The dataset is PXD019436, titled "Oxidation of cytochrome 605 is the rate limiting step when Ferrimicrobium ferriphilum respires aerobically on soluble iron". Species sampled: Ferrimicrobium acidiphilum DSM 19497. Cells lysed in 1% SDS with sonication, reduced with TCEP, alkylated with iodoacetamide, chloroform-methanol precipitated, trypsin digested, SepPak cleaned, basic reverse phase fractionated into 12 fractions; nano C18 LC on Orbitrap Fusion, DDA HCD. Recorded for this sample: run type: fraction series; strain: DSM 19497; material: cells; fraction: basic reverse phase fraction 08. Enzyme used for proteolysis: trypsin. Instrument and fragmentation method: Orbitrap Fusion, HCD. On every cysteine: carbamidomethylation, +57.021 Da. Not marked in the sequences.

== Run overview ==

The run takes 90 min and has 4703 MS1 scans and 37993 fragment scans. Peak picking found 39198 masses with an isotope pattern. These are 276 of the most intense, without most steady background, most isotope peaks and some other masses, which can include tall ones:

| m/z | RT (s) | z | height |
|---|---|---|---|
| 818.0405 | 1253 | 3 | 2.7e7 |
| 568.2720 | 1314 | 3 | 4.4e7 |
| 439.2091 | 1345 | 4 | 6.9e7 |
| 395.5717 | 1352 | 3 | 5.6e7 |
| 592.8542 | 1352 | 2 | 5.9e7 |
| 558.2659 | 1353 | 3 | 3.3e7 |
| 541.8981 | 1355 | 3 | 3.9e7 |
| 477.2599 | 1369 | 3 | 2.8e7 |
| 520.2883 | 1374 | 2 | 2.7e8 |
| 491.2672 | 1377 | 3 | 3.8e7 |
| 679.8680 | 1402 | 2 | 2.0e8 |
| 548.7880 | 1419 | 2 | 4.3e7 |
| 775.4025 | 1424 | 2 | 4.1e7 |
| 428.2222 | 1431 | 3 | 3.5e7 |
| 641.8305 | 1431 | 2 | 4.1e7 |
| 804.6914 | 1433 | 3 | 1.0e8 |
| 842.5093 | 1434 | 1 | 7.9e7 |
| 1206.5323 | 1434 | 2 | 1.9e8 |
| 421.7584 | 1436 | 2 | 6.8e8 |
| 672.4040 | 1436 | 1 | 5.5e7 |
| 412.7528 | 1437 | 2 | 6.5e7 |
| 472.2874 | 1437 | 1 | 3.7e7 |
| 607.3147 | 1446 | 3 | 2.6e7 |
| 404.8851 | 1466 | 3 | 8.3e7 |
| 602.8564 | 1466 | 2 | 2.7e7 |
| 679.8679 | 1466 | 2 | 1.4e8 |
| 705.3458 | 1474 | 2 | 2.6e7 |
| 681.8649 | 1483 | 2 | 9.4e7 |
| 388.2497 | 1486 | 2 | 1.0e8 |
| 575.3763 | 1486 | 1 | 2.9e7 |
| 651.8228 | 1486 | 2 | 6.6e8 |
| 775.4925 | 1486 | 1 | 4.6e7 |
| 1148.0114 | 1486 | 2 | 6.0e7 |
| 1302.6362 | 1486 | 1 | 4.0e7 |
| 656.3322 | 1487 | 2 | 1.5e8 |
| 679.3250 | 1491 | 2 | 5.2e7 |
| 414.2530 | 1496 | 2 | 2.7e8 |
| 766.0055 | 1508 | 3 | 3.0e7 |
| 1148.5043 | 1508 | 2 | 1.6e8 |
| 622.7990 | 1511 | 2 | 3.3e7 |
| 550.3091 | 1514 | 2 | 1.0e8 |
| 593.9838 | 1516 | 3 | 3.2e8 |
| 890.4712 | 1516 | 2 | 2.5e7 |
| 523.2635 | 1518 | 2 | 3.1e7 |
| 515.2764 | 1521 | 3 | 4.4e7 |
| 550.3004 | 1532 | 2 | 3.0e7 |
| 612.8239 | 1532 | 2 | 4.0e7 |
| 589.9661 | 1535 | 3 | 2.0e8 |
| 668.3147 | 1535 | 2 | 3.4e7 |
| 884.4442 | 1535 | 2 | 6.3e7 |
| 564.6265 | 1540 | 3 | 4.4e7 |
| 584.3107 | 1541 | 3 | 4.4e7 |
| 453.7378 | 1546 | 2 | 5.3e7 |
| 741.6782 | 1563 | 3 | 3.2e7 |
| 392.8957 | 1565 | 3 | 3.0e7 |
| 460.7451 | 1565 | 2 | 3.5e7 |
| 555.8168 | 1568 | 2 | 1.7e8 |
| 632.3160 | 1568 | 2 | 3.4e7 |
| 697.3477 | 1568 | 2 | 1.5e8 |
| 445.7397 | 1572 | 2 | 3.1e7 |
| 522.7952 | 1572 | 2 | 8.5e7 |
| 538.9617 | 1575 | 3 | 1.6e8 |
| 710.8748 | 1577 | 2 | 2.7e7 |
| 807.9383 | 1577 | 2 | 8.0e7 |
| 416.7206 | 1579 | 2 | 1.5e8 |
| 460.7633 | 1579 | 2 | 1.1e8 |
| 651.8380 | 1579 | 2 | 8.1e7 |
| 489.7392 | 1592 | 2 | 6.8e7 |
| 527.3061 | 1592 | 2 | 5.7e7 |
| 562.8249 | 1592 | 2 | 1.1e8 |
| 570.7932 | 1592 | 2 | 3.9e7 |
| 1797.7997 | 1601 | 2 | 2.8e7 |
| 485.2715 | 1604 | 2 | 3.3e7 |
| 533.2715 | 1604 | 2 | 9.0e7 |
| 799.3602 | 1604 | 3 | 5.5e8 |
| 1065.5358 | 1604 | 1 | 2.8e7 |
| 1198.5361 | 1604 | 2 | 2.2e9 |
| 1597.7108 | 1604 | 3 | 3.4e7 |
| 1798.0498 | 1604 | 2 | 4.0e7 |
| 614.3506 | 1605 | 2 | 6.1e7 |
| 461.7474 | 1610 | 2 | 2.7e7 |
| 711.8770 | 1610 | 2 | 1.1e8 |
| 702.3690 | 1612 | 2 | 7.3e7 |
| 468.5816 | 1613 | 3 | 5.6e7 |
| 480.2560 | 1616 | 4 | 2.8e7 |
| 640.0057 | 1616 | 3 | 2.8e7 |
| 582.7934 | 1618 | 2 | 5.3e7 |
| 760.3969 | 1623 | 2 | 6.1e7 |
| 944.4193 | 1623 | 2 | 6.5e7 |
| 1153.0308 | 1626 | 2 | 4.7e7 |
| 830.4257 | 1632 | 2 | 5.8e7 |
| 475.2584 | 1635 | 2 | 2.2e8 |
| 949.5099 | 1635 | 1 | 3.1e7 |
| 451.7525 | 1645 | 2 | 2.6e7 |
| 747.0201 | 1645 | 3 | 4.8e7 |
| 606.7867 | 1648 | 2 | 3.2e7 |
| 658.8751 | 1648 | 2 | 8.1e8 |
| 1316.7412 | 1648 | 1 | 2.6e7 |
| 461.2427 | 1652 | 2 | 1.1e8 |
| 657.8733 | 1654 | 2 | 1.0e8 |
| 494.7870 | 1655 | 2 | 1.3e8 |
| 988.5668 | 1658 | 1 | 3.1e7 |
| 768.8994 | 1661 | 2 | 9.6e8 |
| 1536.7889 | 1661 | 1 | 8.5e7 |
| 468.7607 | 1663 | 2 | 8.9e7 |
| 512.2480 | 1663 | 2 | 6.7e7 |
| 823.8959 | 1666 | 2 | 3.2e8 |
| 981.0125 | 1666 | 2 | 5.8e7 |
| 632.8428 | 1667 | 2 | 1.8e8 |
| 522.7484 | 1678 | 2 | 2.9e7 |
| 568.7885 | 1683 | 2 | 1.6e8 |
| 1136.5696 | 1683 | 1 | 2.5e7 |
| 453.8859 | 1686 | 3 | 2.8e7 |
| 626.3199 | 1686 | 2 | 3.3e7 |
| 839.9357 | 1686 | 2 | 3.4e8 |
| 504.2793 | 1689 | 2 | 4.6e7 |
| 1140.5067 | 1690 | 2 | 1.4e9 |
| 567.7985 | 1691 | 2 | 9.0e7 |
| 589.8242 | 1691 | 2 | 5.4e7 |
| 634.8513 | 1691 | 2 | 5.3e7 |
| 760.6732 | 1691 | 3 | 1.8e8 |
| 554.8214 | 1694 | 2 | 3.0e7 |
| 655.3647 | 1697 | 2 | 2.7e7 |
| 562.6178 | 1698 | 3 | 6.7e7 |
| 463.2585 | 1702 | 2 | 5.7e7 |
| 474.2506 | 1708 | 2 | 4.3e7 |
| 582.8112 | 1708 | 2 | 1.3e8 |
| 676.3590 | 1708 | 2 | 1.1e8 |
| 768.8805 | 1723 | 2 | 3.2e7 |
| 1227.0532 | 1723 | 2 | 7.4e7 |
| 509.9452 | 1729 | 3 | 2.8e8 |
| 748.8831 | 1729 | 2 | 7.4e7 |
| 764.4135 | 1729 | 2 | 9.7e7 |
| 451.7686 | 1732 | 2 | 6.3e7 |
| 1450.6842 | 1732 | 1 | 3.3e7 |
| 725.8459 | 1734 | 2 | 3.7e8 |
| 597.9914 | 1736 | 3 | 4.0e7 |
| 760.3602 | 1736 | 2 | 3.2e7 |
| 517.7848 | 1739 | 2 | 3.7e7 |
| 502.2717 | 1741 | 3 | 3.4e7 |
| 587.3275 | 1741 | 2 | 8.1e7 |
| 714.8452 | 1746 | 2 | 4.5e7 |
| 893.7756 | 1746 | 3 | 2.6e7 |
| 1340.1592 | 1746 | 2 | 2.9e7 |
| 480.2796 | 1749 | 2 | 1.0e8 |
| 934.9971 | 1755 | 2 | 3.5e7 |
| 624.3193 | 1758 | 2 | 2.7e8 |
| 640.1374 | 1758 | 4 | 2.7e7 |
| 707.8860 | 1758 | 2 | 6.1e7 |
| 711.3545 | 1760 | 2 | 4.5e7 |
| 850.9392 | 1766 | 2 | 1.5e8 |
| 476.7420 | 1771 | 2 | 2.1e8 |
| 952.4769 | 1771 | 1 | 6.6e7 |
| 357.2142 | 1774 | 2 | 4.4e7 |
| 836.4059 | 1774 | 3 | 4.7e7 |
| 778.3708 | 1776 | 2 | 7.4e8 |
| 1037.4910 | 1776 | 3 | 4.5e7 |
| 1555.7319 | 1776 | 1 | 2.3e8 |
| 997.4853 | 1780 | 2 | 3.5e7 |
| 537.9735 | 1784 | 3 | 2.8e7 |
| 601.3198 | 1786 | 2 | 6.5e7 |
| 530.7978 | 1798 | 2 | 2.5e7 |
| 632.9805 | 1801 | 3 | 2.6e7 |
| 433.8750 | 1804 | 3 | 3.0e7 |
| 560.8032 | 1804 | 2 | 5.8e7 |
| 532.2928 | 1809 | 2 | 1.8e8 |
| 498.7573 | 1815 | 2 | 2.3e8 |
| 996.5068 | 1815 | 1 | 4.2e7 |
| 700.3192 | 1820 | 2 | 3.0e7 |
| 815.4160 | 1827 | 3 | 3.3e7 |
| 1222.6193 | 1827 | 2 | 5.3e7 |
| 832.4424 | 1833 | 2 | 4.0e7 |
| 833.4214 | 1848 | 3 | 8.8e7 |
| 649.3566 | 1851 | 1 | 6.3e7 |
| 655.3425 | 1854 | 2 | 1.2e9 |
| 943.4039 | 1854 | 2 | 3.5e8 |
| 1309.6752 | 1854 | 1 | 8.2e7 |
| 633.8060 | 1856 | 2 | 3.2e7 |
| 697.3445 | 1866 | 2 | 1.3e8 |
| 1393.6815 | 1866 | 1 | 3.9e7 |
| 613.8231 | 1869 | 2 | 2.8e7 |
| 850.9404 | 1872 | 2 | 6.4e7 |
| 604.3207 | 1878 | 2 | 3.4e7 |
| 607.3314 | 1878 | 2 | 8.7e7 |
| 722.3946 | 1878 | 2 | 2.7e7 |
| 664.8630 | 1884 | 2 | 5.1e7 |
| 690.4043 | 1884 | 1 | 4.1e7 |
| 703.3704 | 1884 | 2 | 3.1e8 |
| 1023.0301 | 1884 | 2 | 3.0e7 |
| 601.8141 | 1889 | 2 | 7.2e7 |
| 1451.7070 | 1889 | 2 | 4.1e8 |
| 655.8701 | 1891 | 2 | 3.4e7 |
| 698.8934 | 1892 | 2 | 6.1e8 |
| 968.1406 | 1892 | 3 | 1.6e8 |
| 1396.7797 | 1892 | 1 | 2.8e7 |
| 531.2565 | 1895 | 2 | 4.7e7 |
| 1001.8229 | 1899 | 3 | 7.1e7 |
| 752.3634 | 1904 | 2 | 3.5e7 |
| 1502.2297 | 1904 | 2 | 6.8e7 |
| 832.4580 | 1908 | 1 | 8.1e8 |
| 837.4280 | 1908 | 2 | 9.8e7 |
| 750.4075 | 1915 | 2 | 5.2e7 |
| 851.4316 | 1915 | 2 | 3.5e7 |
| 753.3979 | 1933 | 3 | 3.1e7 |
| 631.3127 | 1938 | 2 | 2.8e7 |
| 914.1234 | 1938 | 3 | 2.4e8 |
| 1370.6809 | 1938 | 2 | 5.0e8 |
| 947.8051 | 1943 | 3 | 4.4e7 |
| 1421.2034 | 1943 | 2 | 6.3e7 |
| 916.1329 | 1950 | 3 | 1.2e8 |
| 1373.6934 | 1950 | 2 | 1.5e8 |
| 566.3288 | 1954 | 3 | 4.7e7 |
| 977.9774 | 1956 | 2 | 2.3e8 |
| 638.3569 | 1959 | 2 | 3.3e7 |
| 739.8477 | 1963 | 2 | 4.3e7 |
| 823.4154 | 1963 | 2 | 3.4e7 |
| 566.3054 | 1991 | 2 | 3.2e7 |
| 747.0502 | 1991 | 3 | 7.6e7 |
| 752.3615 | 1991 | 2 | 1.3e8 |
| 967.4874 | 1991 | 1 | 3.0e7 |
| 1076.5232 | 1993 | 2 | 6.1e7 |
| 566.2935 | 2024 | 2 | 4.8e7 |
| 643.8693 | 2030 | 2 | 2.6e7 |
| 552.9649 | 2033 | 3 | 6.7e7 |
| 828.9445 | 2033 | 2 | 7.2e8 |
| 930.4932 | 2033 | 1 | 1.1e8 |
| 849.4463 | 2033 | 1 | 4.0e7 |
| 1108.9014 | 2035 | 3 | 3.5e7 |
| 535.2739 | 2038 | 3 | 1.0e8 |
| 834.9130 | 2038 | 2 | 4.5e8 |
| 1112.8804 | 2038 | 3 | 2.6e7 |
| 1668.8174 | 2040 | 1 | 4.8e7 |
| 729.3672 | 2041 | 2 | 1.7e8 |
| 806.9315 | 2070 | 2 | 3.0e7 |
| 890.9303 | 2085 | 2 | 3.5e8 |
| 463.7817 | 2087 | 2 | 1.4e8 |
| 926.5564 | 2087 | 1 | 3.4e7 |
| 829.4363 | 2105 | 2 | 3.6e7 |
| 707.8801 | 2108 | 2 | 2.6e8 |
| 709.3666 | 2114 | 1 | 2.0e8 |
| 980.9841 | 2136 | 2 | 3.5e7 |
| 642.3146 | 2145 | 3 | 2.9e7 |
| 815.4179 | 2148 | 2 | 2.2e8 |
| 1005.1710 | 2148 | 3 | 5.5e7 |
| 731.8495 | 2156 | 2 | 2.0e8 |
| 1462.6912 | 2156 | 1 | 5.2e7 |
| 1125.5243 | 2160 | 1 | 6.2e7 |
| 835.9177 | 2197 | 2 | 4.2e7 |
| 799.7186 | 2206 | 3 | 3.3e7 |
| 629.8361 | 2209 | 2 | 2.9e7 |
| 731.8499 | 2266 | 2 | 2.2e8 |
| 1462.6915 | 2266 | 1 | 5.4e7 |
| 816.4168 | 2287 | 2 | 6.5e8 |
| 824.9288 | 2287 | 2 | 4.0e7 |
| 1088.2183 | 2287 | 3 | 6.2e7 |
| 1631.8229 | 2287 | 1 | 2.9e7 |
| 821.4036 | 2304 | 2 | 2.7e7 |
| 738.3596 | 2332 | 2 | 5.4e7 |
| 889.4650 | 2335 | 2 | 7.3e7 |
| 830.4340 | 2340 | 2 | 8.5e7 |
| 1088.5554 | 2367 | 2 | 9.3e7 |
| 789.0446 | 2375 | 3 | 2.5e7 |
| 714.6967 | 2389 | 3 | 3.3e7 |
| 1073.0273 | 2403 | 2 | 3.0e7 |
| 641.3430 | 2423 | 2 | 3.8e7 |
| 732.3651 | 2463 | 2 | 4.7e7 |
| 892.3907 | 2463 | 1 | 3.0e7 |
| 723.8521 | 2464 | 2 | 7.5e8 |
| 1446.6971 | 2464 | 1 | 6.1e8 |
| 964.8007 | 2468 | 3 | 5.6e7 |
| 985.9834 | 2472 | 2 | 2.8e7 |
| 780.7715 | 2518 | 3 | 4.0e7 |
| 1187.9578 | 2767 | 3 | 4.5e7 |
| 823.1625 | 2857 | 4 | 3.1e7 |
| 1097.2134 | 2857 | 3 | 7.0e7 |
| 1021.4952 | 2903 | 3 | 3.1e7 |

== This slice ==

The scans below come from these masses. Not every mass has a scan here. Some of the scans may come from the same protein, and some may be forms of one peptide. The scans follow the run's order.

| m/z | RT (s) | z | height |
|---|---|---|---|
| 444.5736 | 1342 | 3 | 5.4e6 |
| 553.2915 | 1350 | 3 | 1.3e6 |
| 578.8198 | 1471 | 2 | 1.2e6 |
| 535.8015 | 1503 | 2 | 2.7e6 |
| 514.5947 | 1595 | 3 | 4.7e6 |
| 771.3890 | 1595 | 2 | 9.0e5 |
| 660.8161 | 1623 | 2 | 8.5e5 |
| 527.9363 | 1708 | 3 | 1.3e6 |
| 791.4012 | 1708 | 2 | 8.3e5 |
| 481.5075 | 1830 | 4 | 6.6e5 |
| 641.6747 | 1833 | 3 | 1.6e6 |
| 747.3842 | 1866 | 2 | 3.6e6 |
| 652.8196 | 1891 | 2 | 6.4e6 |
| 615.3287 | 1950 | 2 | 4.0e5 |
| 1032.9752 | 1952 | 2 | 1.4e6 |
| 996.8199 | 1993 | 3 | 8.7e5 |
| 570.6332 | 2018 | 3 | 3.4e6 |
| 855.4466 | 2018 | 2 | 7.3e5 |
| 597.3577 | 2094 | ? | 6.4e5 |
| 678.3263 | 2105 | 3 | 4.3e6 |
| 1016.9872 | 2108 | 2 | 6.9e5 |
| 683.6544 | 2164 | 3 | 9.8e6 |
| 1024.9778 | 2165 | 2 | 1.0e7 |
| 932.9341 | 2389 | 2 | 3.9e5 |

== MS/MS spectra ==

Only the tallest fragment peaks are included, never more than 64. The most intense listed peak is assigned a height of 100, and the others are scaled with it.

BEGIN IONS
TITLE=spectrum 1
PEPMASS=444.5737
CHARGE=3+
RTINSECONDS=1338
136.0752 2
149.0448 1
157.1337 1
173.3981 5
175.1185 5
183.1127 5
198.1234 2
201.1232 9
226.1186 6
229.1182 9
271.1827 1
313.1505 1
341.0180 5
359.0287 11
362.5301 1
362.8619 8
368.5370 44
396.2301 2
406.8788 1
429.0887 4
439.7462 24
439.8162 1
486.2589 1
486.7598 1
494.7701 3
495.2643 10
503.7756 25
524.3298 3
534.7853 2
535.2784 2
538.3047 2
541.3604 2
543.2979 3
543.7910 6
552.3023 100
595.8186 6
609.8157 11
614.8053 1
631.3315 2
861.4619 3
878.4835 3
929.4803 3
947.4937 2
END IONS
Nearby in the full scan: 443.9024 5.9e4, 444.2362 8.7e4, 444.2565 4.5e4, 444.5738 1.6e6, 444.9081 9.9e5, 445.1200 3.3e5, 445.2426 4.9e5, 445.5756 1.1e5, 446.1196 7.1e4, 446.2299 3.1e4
Call: IDPQSSYPLRR
Reliability: very high, 99%
Next best: nothing close
Fragment annotation: 136.0752 is Imm-Y, 175.1185 is y1, 198.1234 is int. PQ-CO, 201.1232 is a2, 226.1186 is int. PQ, 229.1182 is b2, 271.1827 is y4(2+), 313.1505 is int. PQS, 368.5370 is y9(3+), 396.2301 is y6(2+), 406.8788 is y10(3+), 439.7462 is y7(2+), 494.7701 is y8-H2O(2+), 495.2643 is y8-NH3(2+), 503.7756 is y8(2+), 524.3298 is y4-NH3, 541.3604 is y4, 543.2979 is y9-H2O(2+), 543.7910 is y9-NH3(2+), 552.3023 is y9(2+), 609.8157 is y10(2+), 861.4619 is y7-NH3, 878.4835 is y7

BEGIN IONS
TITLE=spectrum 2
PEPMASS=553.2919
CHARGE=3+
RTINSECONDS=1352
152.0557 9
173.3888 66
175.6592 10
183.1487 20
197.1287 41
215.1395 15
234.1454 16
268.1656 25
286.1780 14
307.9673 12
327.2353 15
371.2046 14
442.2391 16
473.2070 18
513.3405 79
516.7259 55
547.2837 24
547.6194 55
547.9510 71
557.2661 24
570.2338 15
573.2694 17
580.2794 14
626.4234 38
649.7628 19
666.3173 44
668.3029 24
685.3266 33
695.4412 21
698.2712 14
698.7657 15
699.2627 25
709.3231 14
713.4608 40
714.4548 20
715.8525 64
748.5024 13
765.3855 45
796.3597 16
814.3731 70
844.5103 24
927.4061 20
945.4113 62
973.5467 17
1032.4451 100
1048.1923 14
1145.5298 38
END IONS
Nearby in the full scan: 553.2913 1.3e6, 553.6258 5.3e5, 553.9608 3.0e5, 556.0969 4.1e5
Call: KVVSVISMEQDAHKS
Reliability: very high, 99%
Next best: nothing close
Fragment annotation: 234.1454 is y2, 268.1656 is int. VVS-H2O, 286.1780 is int. VVS, 327.2353 is b3, 371.2046 is y3, 442.2391 is y4, 473.2070 is y8(2+), 513.3405 is b5, 516.7259 is y9(2+), 547.2837 is precursor-H2O(3+), 547.6194 is precursor-NH3(3+), 547.9510 is precursor-NH3(3+) iso1, 557.2661 is y5, 573.2694 is y10(2+), 626.4234 is b6, 666.3173 is y12(2+), 668.3029 is y6-NH3, 685.3266 is y6, 695.4412 is b7-H2O, 713.4608 is b7, 715.8525 is y13(2+), 765.3855 is y14(2+), 796.3597 is y7-H2O, 814.3731 is y7, 927.4061 is y8-H2O, 945.4113 is y8, 973.5467 is b9, 1032.4451 is y9, 1145.5298 is y10

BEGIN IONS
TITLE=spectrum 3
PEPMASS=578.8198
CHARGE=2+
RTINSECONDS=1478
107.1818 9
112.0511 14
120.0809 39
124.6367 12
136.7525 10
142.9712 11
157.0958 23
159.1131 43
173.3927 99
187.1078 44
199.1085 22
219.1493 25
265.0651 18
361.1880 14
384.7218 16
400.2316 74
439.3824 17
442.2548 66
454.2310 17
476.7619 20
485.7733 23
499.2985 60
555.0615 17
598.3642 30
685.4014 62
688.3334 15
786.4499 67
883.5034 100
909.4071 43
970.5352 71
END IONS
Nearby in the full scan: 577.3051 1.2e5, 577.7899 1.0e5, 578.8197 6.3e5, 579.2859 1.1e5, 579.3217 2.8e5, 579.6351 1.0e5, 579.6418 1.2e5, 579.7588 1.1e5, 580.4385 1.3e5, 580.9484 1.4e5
Call: SVSPTSVVPGAR
Reliability: very high, 99%
Next best: nothing close
Fragment annotation: 159.1131 is a2, 187.1078 is b2, 199.1085 is int. PT, 384.7218 is y8-H2O(2+), 400.2316 is y4, 442.2548 is y9(2+), 454.2310 is b5-H2O, 476.7619 is y10-H2O(2+), 485.7733 is y10(2+), 499.2985 is y5, 598.3642 is y6, 685.4014 is y7, 786.4499 is y8, 883.5034 is y9, 970.5352 is y10

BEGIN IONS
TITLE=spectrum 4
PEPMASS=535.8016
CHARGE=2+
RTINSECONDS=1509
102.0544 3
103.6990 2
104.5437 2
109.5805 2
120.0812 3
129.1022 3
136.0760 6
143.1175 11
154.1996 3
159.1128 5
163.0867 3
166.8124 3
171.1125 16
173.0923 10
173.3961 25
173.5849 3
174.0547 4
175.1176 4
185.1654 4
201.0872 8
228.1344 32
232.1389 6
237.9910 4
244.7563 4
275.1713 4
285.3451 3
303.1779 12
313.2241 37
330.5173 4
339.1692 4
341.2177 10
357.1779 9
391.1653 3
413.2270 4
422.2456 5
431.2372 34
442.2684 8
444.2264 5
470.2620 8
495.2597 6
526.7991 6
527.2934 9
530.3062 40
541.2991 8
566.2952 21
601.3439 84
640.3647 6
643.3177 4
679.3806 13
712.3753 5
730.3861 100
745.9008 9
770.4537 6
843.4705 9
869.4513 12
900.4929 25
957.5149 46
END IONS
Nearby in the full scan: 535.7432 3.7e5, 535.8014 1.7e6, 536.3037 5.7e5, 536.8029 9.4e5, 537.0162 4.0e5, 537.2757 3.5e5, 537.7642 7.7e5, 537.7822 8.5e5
Call: LGGLEAVQAGR
Reliability: very high, 99%
Next best: nothing close
Fragment annotation: 102.0544 is Imm-E, 143.1175 is a2, 171.1125 is b2, 173.0923 is int. EA-CO, 175.1176 is y1, 201.0872 is int. EA, 228.1344 is b3, 232.1389 is y2, 303.1779 is y3, 313.2241 is a4, 341.2177 is b4, 357.1779 is int. GGLE, 413.2270 is y4-H2O, 431.2372 is y4, 442.2684 is a5, 470.2620 is b5, 526.7991 is precursor-H2O(2+), 527.2934 is precursor-NH3(2+), 530.3062 is y5, 541.2991 is b6, 601.3439 is y6, 640.3647 is b7, 712.3753 is y7-H2O, 730.3861 is y7, 843.4705 is y8, 900.4929 is y9, 957.5149 is y10

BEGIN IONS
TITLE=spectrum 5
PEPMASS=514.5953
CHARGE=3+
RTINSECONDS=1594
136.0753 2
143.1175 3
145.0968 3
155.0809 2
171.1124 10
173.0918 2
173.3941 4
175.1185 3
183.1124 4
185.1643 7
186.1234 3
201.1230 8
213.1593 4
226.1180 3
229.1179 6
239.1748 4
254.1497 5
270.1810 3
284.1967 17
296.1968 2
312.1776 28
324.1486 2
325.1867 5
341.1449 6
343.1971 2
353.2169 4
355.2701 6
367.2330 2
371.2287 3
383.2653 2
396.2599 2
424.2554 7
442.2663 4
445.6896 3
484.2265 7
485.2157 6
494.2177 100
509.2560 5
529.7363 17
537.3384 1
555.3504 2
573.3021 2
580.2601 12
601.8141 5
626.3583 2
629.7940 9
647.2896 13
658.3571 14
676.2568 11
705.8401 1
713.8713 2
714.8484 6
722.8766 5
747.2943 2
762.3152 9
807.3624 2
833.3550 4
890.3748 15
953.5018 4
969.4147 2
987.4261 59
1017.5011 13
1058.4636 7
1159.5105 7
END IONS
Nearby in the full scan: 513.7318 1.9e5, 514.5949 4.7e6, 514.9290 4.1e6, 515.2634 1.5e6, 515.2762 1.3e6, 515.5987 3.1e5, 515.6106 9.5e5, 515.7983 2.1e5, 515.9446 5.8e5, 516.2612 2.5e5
Call: IGLVTAPGADYGDHR
Reliability: very high, 99%
Next best: nothing close
Fragment annotation: 136.0753 is Imm-Y, 143.1175 is a2, 145.0968 is int. TA-CO, 155.0809 is int. PG, 171.1124 is b2, 173.0918 is int. TA, 175.1185 is y1, 183.1124 is int. VT-H2O, 185.1643 is int. LV-CO, 201.1230 is int. VT, 213.1593 is int. LV, 226.1180 is int. APG, 270.1810 is int. GLV, 284.1967 is b3, 312.1776 is y2, 324.1486 is y5(2+), 341.1449 is int. PGAD, 355.2701 is a4, 371.2287 is int. GLVT, 383.2653 is b4, 445.6896 is y8(2+), 484.2265 is y4, 485.2157 is y9-H2O(2+), 494.2177 is y9(2+), 529.7363 is y10(2+), 537.3384 is b6-H2O, 555.3504 is b6, 580.2601 is y11(2+), 629.7940 is y12(2+), 647.2896 is y5, 705.8401 is y14-H2O(2+), 714.8484 is y14(2+), 762.3152 is y6, 833.3550 is y7, 890.3748 is y8, 969.4147 is y9-H2O, 987.4261 is y9, 1058.4636 is y10, 1159.5105 is y11

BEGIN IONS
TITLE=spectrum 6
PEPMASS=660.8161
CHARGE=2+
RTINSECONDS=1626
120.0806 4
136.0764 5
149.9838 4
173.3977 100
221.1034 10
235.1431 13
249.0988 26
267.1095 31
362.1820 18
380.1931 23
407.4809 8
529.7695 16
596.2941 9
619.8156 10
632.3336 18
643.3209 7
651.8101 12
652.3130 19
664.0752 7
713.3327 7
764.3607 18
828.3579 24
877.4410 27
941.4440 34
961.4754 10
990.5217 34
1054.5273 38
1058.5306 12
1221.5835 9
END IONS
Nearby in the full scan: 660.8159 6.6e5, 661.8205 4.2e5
Call: EHLIDM(ox)DYLR
Reliability: very high, 99%
Next best: nothing close
Fragment annotation: 136.0764 is Imm-Y, 249.0988 is b2-H2O, 267.1095 is b2, 362.1820 is b3-H2O, 380.1931 is b3, 596.2941 is y9(2+), 651.8101 is precursor-H2O(2+), 652.3130 is precursor-NH3(2+), 713.3327 is y5, 764.3607 is y6-CH4SO, 828.3579 is y6, 877.4410 is y7-CH4SO, 941.4440 is y7, 990.5217 is y8-CH4SO, 1054.5273 is y8

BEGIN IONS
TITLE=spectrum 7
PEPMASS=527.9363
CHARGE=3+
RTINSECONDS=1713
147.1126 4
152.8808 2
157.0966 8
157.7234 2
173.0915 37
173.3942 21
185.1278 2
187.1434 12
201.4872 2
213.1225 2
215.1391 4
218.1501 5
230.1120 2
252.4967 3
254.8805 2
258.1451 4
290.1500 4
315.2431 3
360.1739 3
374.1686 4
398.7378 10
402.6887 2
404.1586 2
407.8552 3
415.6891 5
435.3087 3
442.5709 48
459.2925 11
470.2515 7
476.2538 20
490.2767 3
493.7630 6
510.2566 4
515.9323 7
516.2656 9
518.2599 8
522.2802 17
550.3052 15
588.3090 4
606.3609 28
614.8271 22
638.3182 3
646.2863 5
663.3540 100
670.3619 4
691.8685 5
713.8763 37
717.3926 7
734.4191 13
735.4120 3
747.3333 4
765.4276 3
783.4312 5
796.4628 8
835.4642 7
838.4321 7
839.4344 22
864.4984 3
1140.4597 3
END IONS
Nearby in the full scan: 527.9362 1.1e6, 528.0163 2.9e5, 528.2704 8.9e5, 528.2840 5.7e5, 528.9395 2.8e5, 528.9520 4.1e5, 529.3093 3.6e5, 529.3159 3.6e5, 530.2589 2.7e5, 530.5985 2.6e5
Call: DCKELTTQFAAVAK
Reliability: very high, 99%
Next best: nothing close
Fragment annotation: 147.1126 is y1, 218.1501 is y2, 374.1686 is b6(2+), 404.1586 is b3, 415.6891 is b7-H2O(2+), 459.2925 is y5, 606.3609 is y6, 646.2863 is b5, 717.3926 is y7-NH3, 734.4191 is y7, 747.3333 is b6, 835.4642 is y8

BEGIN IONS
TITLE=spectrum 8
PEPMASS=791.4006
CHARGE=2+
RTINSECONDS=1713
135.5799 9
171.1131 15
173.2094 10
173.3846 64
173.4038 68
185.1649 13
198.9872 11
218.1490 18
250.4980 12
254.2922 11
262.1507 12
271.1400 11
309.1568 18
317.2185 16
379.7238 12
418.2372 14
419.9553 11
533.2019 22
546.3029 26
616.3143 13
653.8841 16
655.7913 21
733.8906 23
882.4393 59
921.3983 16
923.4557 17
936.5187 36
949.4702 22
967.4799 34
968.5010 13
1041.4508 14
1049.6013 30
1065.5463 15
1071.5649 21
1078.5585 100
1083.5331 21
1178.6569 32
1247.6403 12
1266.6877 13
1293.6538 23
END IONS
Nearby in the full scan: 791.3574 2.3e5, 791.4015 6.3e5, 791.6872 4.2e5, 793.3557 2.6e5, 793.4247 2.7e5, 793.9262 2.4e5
Call: DCKELTTQFAAVAK
Reliability: very high, 99%
Next best: nothing close
Fragment annotation: 218.1490 is y2, 317.2185 is y3, 418.2372 is y8(2+), 533.2019 is b4, 653.8841 is y12(2+), 733.8906 is y13(2+), 936.5187 is y9, 1049.6013 is y10, 1178.6569 is y11

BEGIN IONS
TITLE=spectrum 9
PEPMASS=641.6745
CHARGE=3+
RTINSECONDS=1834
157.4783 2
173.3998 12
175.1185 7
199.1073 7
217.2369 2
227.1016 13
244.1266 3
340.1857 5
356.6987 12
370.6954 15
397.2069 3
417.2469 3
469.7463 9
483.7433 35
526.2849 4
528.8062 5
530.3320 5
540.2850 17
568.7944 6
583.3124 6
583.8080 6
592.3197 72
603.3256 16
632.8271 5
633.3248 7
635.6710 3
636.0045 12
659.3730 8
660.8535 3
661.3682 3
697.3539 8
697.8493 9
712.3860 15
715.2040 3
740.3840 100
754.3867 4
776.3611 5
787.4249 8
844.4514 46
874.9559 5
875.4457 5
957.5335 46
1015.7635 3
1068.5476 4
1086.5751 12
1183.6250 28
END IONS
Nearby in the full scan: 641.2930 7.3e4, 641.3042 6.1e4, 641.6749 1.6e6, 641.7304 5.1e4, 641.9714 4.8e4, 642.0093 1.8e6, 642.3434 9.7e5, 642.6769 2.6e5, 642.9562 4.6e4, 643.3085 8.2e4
Call: GREIFHPELGQEILER
Reliability: very high, 99%
Next best: nothing close
Fragment annotation: 175.1185 is y1, 199.1073 is int. PE-CO, 227.1016 is int. PE, 340.1857 is int. PEL, 370.6954 is b6(2+), 397.2069 is int. PELG, 417.2469 is y3, 483.7433 is b8(2+), 530.3320 is y4, 540.2850 is b9(2+), 568.7944 is b10(2+), 583.3124 is y10-H2O(2+), 583.8080 is y10-NH3(2+), 592.3197 is y10(2+), 603.3256 is b5, 632.8271 is b11(2+), 633.3248 is b11(2+) iso1, 635.6710 is precursor-H2O(3+), 636.0045 is precursor-NH3(3+), 659.3730 is y5, 660.8535 is y11(2+), 697.3539 is b12(2+), 697.8493 is b12(2+) iso1, 712.3860 is a6, 740.3840 is b6, 787.4249 is y6, 844.4514 is y7, 874.9559 is b15(2+), 957.5335 is y8, 1086.5751 is y9, 1183.6250 is y10

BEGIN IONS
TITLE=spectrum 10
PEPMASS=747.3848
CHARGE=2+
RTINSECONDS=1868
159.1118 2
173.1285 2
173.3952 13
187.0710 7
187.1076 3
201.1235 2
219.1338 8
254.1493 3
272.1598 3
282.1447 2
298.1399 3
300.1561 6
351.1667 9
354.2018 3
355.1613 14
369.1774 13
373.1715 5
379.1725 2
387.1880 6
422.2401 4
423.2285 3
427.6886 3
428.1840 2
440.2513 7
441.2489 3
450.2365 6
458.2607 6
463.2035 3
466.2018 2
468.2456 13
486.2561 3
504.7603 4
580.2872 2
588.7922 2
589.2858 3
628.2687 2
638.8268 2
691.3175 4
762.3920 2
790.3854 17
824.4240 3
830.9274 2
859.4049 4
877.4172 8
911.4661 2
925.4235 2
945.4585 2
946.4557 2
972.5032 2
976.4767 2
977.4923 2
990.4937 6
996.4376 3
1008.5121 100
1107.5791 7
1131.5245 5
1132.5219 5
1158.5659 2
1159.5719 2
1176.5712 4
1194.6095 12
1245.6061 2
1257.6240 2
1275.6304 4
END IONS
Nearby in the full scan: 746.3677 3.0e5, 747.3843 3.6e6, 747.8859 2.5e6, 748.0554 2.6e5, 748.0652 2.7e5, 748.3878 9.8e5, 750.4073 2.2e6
Call: EGISVPSGHSGPAVSL
Reliability: very high, 99%
Next best: nothing close
Fragment annotation: 159.1118 is int. SV-CO, 187.0710 is b2, 187.1076 is int. SV, 201.1235 is y2-H2O, 219.1338 is y2, 272.1598 is a3, 282.1447 is b3-H2O, 300.1561 is b3, 369.1774 is b4-H2O, 379.1725 is int. PSGH, 387.1880 is b4, 458.2607 is a5, 466.2018 is int. PSGHS, 468.2456 is b5-H2O, 486.2561 is b5, 504.7603 is y11(2+), 588.7922 is b13(2+), 824.4240 is y9, 911.4661 is y10, 990.4937 is y11-H2O, 1008.5121 is y11, 1107.5791 is y12, 1158.5659 is b13-H2O, 1159.5719 is b13-H2O iso1, 1176.5712 is b13, 1194.6095 is y13, 1257.6240 is b14-H2O, 1275.6304 is b14

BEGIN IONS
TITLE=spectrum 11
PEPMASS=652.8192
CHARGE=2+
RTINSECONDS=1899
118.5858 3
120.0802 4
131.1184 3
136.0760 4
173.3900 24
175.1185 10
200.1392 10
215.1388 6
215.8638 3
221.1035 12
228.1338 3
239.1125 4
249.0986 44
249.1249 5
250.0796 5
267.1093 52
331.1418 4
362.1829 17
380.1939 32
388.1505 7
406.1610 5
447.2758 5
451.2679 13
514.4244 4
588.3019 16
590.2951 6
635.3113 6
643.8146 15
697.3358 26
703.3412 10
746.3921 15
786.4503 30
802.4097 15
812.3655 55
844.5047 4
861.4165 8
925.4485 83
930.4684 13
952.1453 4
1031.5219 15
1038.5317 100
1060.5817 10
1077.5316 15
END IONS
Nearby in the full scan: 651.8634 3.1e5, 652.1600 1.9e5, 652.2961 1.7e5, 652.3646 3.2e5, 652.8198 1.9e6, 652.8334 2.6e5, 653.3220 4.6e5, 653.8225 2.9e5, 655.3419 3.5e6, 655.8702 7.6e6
Against scan 6, the neutral mass is about 15.99 Da lighter. Shared peaks include scan 6's b2 and b3. Moved by the same mass, divided by the ion's charge: that scan's y5 to 697.3358, y6 to 812.3655, y7 to 925.4485, y8 to 1038.5317, y9(2+) to 588.3019.
Call: EHLIDMDYLR
Reliability: very high, 99%
Next best: nothing close
Fragment annotation: 136.0760 is Imm-Y, 175.1185 is y1, 239.1125 is a2, 249.0986 is b2-H2O, 267.1093 is b2, 362.1829 is b3-H2O, 380.1939 is b3, 451.2679 is y3, 588.3019 is y9(2+), 590.2951 is b5-H2O, 643.8146 is precursor-H2O(2+), 697.3358 is y5, 812.3655 is y6, 925.4485 is y7, 1038.5317 is y8
Probable co-eluting peptide: NLFQVNVEEGR [z=2] - 228.1338 is b2, 703.3412 is y6, 802.4097 is y7, 930.4684 is y8, 1077.5316 is y9

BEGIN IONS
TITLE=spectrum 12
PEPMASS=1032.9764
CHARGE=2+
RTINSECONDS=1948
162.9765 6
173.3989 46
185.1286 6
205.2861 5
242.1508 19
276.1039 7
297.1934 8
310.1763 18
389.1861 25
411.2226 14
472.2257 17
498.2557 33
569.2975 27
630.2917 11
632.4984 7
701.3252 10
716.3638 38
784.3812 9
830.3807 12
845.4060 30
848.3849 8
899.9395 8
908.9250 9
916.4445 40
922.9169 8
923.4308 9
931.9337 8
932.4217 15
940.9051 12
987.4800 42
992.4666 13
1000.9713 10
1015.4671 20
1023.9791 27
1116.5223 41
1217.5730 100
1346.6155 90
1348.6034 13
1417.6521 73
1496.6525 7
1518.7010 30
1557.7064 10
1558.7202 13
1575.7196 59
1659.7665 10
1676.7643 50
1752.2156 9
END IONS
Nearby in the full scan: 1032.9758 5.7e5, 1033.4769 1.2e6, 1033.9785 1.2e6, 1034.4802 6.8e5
Call: LAGM(ox)TGTAETEAAEFASTYK
Reliability: very high, 99%
Next best: nothing close
Fragment annotation: 185.1286 is b2, 242.1508 is b3, 276.1039 is int. AGM(ox), 310.1763 is y2, 389.1861 is b4, 411.2226 is y3, 472.2257 is b5-H2O, 498.2557 is y4, 569.2975 is y5, 630.2917 is b7-H2O, 701.3252 is b8-H2O, 716.3638 is y6, 784.3812 is b9-CH4SO, 830.3807 is b9-H2O, 845.4060 is y7, 848.3849 is b9, 916.4445 is y8, 987.4800 is y9, 1000.9713 is precursor-CH4SO(2+), 1023.9791 is precursor-H2O(2+), 1116.5223 is y10, 1217.5730 is y11, 1346.6155 is y12, 1417.6521 is y13, 1496.6525 is b15, 1518.7010 is y14, 1557.7064 is y15-H2O, 1558.7202 is y15-H2O iso1, 1575.7196 is y15, 1676.7643 is y16

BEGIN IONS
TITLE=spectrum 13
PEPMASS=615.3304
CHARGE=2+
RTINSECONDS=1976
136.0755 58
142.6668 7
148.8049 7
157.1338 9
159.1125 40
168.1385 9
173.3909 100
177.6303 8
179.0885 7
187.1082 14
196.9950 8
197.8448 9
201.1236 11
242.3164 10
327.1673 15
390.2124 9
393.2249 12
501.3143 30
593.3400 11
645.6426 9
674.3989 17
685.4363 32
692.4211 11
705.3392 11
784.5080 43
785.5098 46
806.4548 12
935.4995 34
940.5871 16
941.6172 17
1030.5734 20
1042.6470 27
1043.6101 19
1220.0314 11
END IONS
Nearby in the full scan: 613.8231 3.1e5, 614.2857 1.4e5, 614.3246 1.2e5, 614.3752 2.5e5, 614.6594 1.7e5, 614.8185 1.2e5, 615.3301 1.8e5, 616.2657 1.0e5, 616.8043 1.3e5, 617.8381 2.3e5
Call: GVHVVTVNEYL
Reliability: very high, 99%
Next best: nothing close
Fragment annotation: 136.0755 is Imm-Y, 393.2249 is b4, 593.3400 is b6, 674.3989 is b7-H2O, 692.4211 is b7, 806.4548 is b8, 935.4995 is b9

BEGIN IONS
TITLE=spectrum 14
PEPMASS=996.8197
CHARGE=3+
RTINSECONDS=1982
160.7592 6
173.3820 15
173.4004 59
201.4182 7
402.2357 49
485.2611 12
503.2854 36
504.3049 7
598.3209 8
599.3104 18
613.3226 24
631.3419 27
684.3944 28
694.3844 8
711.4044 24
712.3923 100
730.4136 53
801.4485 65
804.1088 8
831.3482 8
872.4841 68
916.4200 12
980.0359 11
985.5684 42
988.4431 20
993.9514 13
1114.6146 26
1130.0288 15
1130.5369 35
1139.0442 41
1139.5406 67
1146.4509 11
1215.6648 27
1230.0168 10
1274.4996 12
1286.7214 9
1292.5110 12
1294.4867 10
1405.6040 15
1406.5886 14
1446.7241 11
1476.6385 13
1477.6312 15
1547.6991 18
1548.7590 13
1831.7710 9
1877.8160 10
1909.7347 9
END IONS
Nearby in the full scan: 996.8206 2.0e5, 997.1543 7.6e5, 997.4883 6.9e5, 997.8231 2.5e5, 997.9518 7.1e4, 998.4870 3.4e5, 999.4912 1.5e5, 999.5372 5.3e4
Call: LLEQ(deam)AGVPSSNAN(deam)SATCATELAAVQTPTGK
Reliability: low, 45%
Next best: LLEQ(deam)AGVPSSN(deam)ANSATCATELAAVQTPTGK (low, 40%)
The doubt is over which residue is modified.
Fragment annotation (top candidate): 402.2357 is y4, 485.2611 is b4, 503.2854 is y5, 613.3226 is b6, 631.3419 is y6, 684.3944 is a7, 694.3844 is b7-H2O, 712.3923 is b7, 730.4136 is y7, 801.4485 is y8, 872.4841 is y9, 985.5684 is y10, 1114.6146 is y11, 1130.0288 is y23-H2O(2+), 1130.5369 is y23-NH3(2+), 1139.0442 is y23(2+), 1139.5406 is y23(2+) iso1, 1215.6648 is y12, 1446.7241 is y14

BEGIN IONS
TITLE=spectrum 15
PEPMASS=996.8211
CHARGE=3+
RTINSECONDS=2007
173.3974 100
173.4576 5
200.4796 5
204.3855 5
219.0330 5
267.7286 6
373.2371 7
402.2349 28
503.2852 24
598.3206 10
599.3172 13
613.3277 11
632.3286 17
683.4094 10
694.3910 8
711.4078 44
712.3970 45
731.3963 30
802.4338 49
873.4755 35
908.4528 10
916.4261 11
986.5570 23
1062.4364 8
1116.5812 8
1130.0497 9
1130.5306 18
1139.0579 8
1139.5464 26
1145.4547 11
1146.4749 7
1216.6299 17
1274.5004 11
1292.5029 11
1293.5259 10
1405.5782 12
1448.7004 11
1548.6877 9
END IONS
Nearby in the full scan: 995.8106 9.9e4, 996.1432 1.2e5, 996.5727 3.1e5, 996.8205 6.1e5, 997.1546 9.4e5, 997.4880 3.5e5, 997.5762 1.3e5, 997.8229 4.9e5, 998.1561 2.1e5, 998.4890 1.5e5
Call: LLEQAGVPSSNAN(deam)SATCATELAAVQ(deam)TPTGK
Reliability: very low, 25%
Next best: LLEQAGVPSSN(deam)ANSATCATELAAVQ(deam)TPTGK (very low, 25%); LLEQ(deam)AGVPSSNANSATCATELAAVQ(deam)TPTGK (very low, 20%)
The doubt is over which residue is modified.
Fragment annotation (top candidate): 402.2349 is y4, 503.2852 is y5, 632.3286 is y6, 683.4094 is a7, 711.4078 is b7, 731.3963 is y7, 802.4338 is y8, 873.4755 is y9, 986.5570 is y10, 1130.5306 is y23-H2O(2+)

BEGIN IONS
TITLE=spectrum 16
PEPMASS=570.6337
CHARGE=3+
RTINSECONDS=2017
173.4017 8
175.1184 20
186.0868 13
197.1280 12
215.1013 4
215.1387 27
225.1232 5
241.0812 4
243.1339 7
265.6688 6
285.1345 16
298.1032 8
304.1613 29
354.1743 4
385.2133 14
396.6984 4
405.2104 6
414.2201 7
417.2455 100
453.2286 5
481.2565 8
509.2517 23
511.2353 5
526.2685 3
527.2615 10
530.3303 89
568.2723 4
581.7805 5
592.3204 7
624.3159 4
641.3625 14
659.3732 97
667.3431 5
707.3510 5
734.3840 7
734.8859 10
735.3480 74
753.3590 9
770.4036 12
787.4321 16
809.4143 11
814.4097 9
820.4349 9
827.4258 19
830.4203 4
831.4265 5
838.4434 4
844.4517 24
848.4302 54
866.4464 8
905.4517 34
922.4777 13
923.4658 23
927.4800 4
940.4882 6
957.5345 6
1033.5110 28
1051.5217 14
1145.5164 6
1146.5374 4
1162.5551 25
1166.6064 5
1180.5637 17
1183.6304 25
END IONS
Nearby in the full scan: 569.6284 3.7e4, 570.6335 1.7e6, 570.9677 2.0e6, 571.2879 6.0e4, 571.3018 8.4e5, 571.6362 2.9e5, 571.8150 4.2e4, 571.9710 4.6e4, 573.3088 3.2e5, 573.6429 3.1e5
Compared with scan 9, the neutral mass is about 213.12 Da lighter. Shared peaks include that scan's y3, y4, y5, y6, y7, y8, y10 and y10(2+). Moved by the same mass, divided by the ion's charge: scan 9's b6 to 527.2615 (b4 here), b11(2+) to 526.2685 (b9(2+) here).
Call: EIFHPELGQEILER
Reliability: very high, 99%
Next best: nothing close
Fragment annotation: 175.1184 is y1, 186.0868 is int. GQ, 215.1387 is a2, 225.1232 is b2-H2O, 243.1339 is b2, 265.6688 is y4(2+), 285.1345 is int. FH, 304.1613 is y2, 385.2133 is y6-H2O(2+), 414.2201 is y7-NH3(2+), 417.2455 is y3, 453.2286 is b8-H2O(2+), 509.2517 is b4-H2O, 526.2685 is b9(2+), 527.2615 is b4, 530.3303 is y4, 581.7805 is b10-H2O(2+), 592.3204 is y10(2+), 624.3159 is b5, 641.3625 is y5-H2O, 659.3732 is y5, 734.3840 is y12(2+), 734.8859 is y12(2+) iso1, 735.3480 is b6-H2O, 753.3590 is b6, 770.4036 is y6-NH3, 787.4321 is y6, 827.4258 is y7-NH3, 838.4434 is a7, 844.4517 is y7, 848.4302 is b7-H2O, 866.4464 is b7, 905.4517 is b8-H2O, 923.4658 is b8, 957.5345 is y8, 1033.5110 is b9-H2O, 1051.5217 is b9, 1162.5551 is b10-H2O, 1166.6064 is y10-NH3, 1180.5637 is b10, 1183.6304 is y10

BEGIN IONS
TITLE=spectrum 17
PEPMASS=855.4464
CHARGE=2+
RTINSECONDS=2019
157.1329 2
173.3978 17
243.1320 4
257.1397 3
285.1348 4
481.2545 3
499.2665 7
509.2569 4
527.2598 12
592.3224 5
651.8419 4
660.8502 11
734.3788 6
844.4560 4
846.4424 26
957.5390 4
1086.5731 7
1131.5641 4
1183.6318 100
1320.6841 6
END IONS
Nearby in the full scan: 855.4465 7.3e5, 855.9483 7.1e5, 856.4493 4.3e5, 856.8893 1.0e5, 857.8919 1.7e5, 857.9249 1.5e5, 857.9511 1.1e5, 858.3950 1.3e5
The same neutral mass as scan 16, in a different charge state and at about the same time. Recurring here: scan 16's b2, b4, y7, y8, y10, y10(2+) and y12(2+).
Call: EIFHPELGQEILER
Reliability: high, 90%
Next best: nothing close
Fragment annotation: 243.1320 is b2, 257.1397 is int. FH-CO, 285.1348 is int. FH, 499.2665 is a4, 509.2569 is b4-H2O, 527.2598 is b4, 592.3224 is y10(2+), 651.8419 is y11-H2O(2+), 660.8502 is y11(2+), 734.3788 is y12(2+), 844.4560 is y7, 846.4424 is precursor-H2O(2+), 957.5390 is y8, 1086.5731 is y9, 1183.6318 is y10, 1320.6841 is y11

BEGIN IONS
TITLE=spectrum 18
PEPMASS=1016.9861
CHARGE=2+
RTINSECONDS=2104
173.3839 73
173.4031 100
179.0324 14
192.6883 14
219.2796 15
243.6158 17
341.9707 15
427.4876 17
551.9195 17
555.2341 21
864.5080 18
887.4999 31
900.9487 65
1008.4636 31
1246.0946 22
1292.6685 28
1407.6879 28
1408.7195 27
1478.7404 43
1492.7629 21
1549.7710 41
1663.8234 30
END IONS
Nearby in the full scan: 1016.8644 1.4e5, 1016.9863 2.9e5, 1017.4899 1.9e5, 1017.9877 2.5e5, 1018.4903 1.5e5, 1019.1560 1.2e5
Call: MTHNAADAEDLVQETFLK
Reliability: high, 90%
Next best: nothing close
Fragment annotation: 555.2341 is b5, 900.9487 is y16(2+), 1008.4636 is precursor-NH3(2+), 1292.6685 is y11, 1407.6879 is y12, 1478.7404 is y13, 1549.7710 is y14, 1663.8234 is y15

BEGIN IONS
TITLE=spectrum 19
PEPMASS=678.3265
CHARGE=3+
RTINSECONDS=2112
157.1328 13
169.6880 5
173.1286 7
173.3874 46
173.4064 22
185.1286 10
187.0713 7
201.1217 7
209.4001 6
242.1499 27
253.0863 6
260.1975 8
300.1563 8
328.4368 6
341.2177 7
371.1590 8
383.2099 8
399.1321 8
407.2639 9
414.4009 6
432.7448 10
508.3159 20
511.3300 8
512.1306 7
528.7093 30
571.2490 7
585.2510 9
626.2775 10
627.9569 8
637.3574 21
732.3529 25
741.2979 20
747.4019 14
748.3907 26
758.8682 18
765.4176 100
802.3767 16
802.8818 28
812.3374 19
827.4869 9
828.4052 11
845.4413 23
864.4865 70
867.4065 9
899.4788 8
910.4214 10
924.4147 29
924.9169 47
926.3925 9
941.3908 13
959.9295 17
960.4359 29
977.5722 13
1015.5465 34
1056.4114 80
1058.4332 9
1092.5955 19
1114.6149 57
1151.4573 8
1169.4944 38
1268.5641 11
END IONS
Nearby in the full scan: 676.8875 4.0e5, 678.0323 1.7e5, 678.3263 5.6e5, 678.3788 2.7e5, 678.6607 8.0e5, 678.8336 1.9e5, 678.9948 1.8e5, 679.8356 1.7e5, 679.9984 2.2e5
Call: MTHNAADAEDLVQETFLK
Reliability: very high, 99%
Next best: nothing close
Fragment annotation: 187.0713 is int. AD, 260.1975 is y2, 341.2177 is int. LVQ, 371.1590 is b7(2+), 383.2099 is y6(2+), 407.2639 is y3, 432.7448 is y7(2+), 508.3159 is y4, 528.7093 is b10(2+), 585.2510 is b11(2+), 626.2775 is b6, 637.3574 is y5, 741.2979 is b7, 747.4019 is y6-H2O, 748.3907 is y6-NH3, 765.4176 is y6, 812.3374 is b8, 864.4865 is y7, 941.3908 is b9, 977.5722 is y8, 1056.4114 is b10, 1092.5955 is y9, 1169.4944 is b11, 1268.5641 is b12

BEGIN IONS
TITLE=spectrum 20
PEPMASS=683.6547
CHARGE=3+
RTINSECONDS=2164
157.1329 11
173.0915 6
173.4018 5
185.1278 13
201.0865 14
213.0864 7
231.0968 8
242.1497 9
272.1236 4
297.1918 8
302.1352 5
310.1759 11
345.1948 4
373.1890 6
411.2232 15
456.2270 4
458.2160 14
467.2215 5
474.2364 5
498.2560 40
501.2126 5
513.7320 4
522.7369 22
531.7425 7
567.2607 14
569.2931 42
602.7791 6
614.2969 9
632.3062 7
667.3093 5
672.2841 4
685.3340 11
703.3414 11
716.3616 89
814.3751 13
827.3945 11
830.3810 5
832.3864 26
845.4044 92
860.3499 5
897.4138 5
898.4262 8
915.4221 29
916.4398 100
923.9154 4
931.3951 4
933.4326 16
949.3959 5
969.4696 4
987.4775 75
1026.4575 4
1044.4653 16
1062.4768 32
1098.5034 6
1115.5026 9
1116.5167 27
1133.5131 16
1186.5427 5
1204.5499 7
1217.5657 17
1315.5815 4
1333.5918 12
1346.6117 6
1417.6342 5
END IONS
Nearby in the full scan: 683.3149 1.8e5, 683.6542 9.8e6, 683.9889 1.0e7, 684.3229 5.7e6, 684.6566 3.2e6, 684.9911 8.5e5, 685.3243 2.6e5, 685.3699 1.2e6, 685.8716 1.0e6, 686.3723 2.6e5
Against scan 12, this peptide measures about 16.00 Da lighter. Shared peaks include scan 12's y6, y7, y8, y9, y10, y11, y12 and y13. Shifted by that mass: scan 12's b4 to 373.1890, b9 to 832.3864.
Call: LAGMTGTAETEAAEFASTYK
Reliability: very high, 99%
Next best: nothing close
Fragment annotation: 157.1329 is a2, 173.0915 is int. TA, 185.1278 is b2, 201.0865 is int. AE, 213.0864 is int. ET-H2O, 231.0968 is int. ET, 242.1497 is b3, 272.1236 is int. EAA, 302.1352 is int. TAE, 310.1759 is y2, 345.1948 is a4, 373.1890 is b4, 411.2232 is y3, 456.2270 is b5-H2O, 474.2364 is b5, 498.2560 is y4, 569.2931 is y5, 614.2969 is b7-H2O, 632.3062 is b7, 685.3340 is b8-H2O, 703.3414 is b8, 716.3616 is y6, 814.3751 is b9-H2O, 827.3945 is y7-H2O, 832.3864 is b9, 845.4044 is y7, 898.4262 is y8-H2O, 915.4221 is b10-H2O, 916.4398 is y8, 923.9154 is y18-H2O(2+), 933.4326 is b10, 969.4696 is y9-H2O, 987.4775 is y9, 1044.4653 is b11-H2O, 1062.4768 is b11, 1098.5034 is y10-H2O, 1115.5026 is b12-H2O, 1116.5167 is y10, 1133.5131 is b12, 1186.5427 is b13-H2O, 1204.5499 is b13, 1217.5657 is y11, 1315.5815 is b14-H2O, 1333.5918 is b14, 1346.6117 is y12, 1417.6342 is y13

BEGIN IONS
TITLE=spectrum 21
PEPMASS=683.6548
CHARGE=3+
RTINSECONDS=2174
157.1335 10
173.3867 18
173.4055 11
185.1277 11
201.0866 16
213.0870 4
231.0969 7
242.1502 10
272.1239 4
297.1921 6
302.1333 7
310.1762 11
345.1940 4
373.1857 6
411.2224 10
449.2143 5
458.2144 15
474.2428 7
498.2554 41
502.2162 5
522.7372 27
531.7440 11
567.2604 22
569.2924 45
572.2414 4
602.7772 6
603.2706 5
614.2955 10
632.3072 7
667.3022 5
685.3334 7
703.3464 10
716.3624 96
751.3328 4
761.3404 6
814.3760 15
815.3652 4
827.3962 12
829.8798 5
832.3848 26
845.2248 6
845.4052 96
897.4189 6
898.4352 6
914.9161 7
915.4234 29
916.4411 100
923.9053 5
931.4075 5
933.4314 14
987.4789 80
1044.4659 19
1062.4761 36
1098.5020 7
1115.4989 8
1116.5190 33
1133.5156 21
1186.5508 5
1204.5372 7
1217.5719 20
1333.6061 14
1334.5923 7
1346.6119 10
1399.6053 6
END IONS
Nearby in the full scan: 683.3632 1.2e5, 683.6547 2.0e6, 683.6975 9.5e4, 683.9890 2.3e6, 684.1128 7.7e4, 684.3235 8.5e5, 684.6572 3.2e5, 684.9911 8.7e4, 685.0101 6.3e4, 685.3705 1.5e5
The same precursor as scan 20 and at about the same time. Shared peaks include that scan's y5, y6, y7, y8, y9, y10, y11 and y12.
Call: LAGMTGTAETEAAEFASTYK
Reliability: very high, 99%
Next best: nothing close
Fragment annotation: 157.1335 is a2, 185.1277 is b2, 201.0866 is int. AE, 213.0870 is int. ET-H2O, 231.0969 is int. ET, 242.1502 is b3, 272.1239 is int. EAA, 302.1333 is int. TAE, 310.1762 is y2, 345.1940 is a4, 373.1857 is b4, 411.2224 is y3, 474.2428 is b5, 498.2554 is y4, 569.2924 is y5, 603.2706 is y17(3+), 614.2955 is b7-H2O, 632.3072 is b7, 685.3334 is b8-H2O, 703.3464 is b8, 716.3624 is y6, 751.3328 is y14-NH3(2+), 814.3760 is b9-H2O, 827.3962 is y7-H2O, 829.8798 is y16-H2O(2+), 832.3848 is b9, 845.4052 is y7, 898.4352 is y8-H2O, 915.4234 is b10-H2O, 916.4411 is y8, 923.9053 is y18-H2O(2+), 933.4314 is b10, 987.4789 is y9, 1044.4659 is b11-H2O, 1062.4761 is b11, 1098.5020 is y10-H2O, 1115.4989 is b12-H2O, 1116.5190 is y10, 1133.5156 is b12, 1186.5508 is b13-H2O, 1217.5719 is y11, 1333.6061 is b14, 1346.6119 is y12

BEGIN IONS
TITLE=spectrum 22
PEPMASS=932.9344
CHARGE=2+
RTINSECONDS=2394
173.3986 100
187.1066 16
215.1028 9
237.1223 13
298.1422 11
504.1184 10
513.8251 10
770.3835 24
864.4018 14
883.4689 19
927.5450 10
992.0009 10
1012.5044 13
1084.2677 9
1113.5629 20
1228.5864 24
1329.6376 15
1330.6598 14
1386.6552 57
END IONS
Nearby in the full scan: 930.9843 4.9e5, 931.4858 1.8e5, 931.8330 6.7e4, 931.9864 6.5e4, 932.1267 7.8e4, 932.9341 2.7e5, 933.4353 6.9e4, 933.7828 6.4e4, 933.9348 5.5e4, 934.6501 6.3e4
Call: DVTYGTN(deam)TELGFDYLR
Reliability: very high, 99%
Next best: nothing close
Fragment annotation: 187.1066 is a2, 215.1028 is b2, 298.1422 is b3-H2O, 770.3835 is y6, 883.4689 is y7, 1012.5044 is y8, 1113.5629 is y9, 1228.5864 is y10, 1329.6376 is y11, 1386.6552 is y12

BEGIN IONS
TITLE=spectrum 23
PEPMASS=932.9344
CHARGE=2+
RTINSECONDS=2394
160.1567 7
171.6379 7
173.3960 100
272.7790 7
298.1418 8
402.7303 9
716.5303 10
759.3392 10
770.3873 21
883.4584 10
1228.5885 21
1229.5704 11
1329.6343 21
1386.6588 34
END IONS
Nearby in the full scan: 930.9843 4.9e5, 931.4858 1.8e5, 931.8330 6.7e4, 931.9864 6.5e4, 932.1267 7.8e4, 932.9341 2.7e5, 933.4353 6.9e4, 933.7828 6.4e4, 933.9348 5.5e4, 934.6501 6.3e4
Same precursor as scan 22 and at about the same time. Recurring here: scan 22's y6, y10, y11 and y12.
Call: DVTYGTN(deam)TELGFDYLR
Reliability: high, 85%
Next best: nothing close
Fragment annotation: 298.1418 is b3-H2O, 770.3873 is y6, 1228.5885 is y10, 1329.6343 is y11, 1386.6588 is y12

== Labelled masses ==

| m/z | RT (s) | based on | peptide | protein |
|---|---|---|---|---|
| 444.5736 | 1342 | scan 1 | IDPQSSYPLRR | Uncharacterized protein (A0A0D8FRA0) |
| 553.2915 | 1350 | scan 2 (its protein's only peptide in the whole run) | KVVSVISMEQDAHKS | rpmA (rests on one peptide) |
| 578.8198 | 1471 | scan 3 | SVSPTSVVPGAR | Uncharacterized protein (A0A0D8FRA0) |
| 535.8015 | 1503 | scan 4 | LGGLEAVQAGR | sigR |
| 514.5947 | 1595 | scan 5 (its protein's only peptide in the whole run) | IGLVTAPGADYGDHR | dapL (rests on one peptide) |
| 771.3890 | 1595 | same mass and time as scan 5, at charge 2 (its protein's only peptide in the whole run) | IGLVTAPGADYGDHR | dapL (rests on one peptide) |
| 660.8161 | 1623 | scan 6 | EHLIDM(ox)DYLR | secA |
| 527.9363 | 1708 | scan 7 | DCKELTTQFAAVAK | csoR |
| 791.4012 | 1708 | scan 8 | DCKELTTQFAAVAK | csoR |
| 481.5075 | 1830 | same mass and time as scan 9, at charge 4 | GREIFHPELGQEILER | infC |
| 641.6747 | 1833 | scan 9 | GREIFHPELGQEILER | infC |
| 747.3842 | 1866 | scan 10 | EGISVPSGHSGPAVSL | Uncharacterized protein (A0A0D8FRA0) |
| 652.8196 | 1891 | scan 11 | EHLIDMDYLR | secA |
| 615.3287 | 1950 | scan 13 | GVHVVTVNEYL | secA |
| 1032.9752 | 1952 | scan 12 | LAGM(ox)TGTAETEAAEFASTYK | secA |
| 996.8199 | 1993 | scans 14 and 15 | LLEQ(deam)AGVPSSNAN(deam)SATCATELAAVQTPTGK (site uncertain) | Uncharacterized protein (A0A0D8FRA0) |
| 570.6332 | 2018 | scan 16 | EIFHPELGQEILER | infC |
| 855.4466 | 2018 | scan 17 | EIFHPELGQEILER | infC |
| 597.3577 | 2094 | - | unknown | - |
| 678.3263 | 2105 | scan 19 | MTHNAADAEDLVQETFLK | sigR |
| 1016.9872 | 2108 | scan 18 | MTHNAADAEDLVQETFLK | sigR |
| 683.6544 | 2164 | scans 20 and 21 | LAGMTGTAETEAAEFASTYK | secA |
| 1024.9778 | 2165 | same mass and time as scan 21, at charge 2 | LAGMTGTAETEAAEFASTYK | secA |
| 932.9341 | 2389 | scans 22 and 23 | DVTYGTN(deam)TELGFDYLR | secA |

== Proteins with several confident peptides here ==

- Scans 1, 3, 10 and 14: 4 peptides of Uncharacterized protein (FEAC_24340, A0A0D8FRA0). These scans cover residues 111-138, 383-412 and 561-571 of its 683 residues. Scan 15 may belong here too.
- Scans 4, 18 and 19: 2 peptides of RNA polymerase sigma factor (sigR, A0A0D8FUK9). These scans cover residues 25-42 and 96-106 of its 195 residues.
- Scans 6, 11, 12, 13, 20, 21, 22 and 23: 4 peptides of Protein translocase subunit SecA (secA, A0A0D8FVV7). These scans cover residues 123-133, 172-187, 368-387 and 774-783 of its 912 residues.
- Scans 9, 16 and 17: 2 peptides of Translation initiation factor IF-3 (infC, A0A0D8FSS1). These scans cover residues 107-122 of its 240 residues.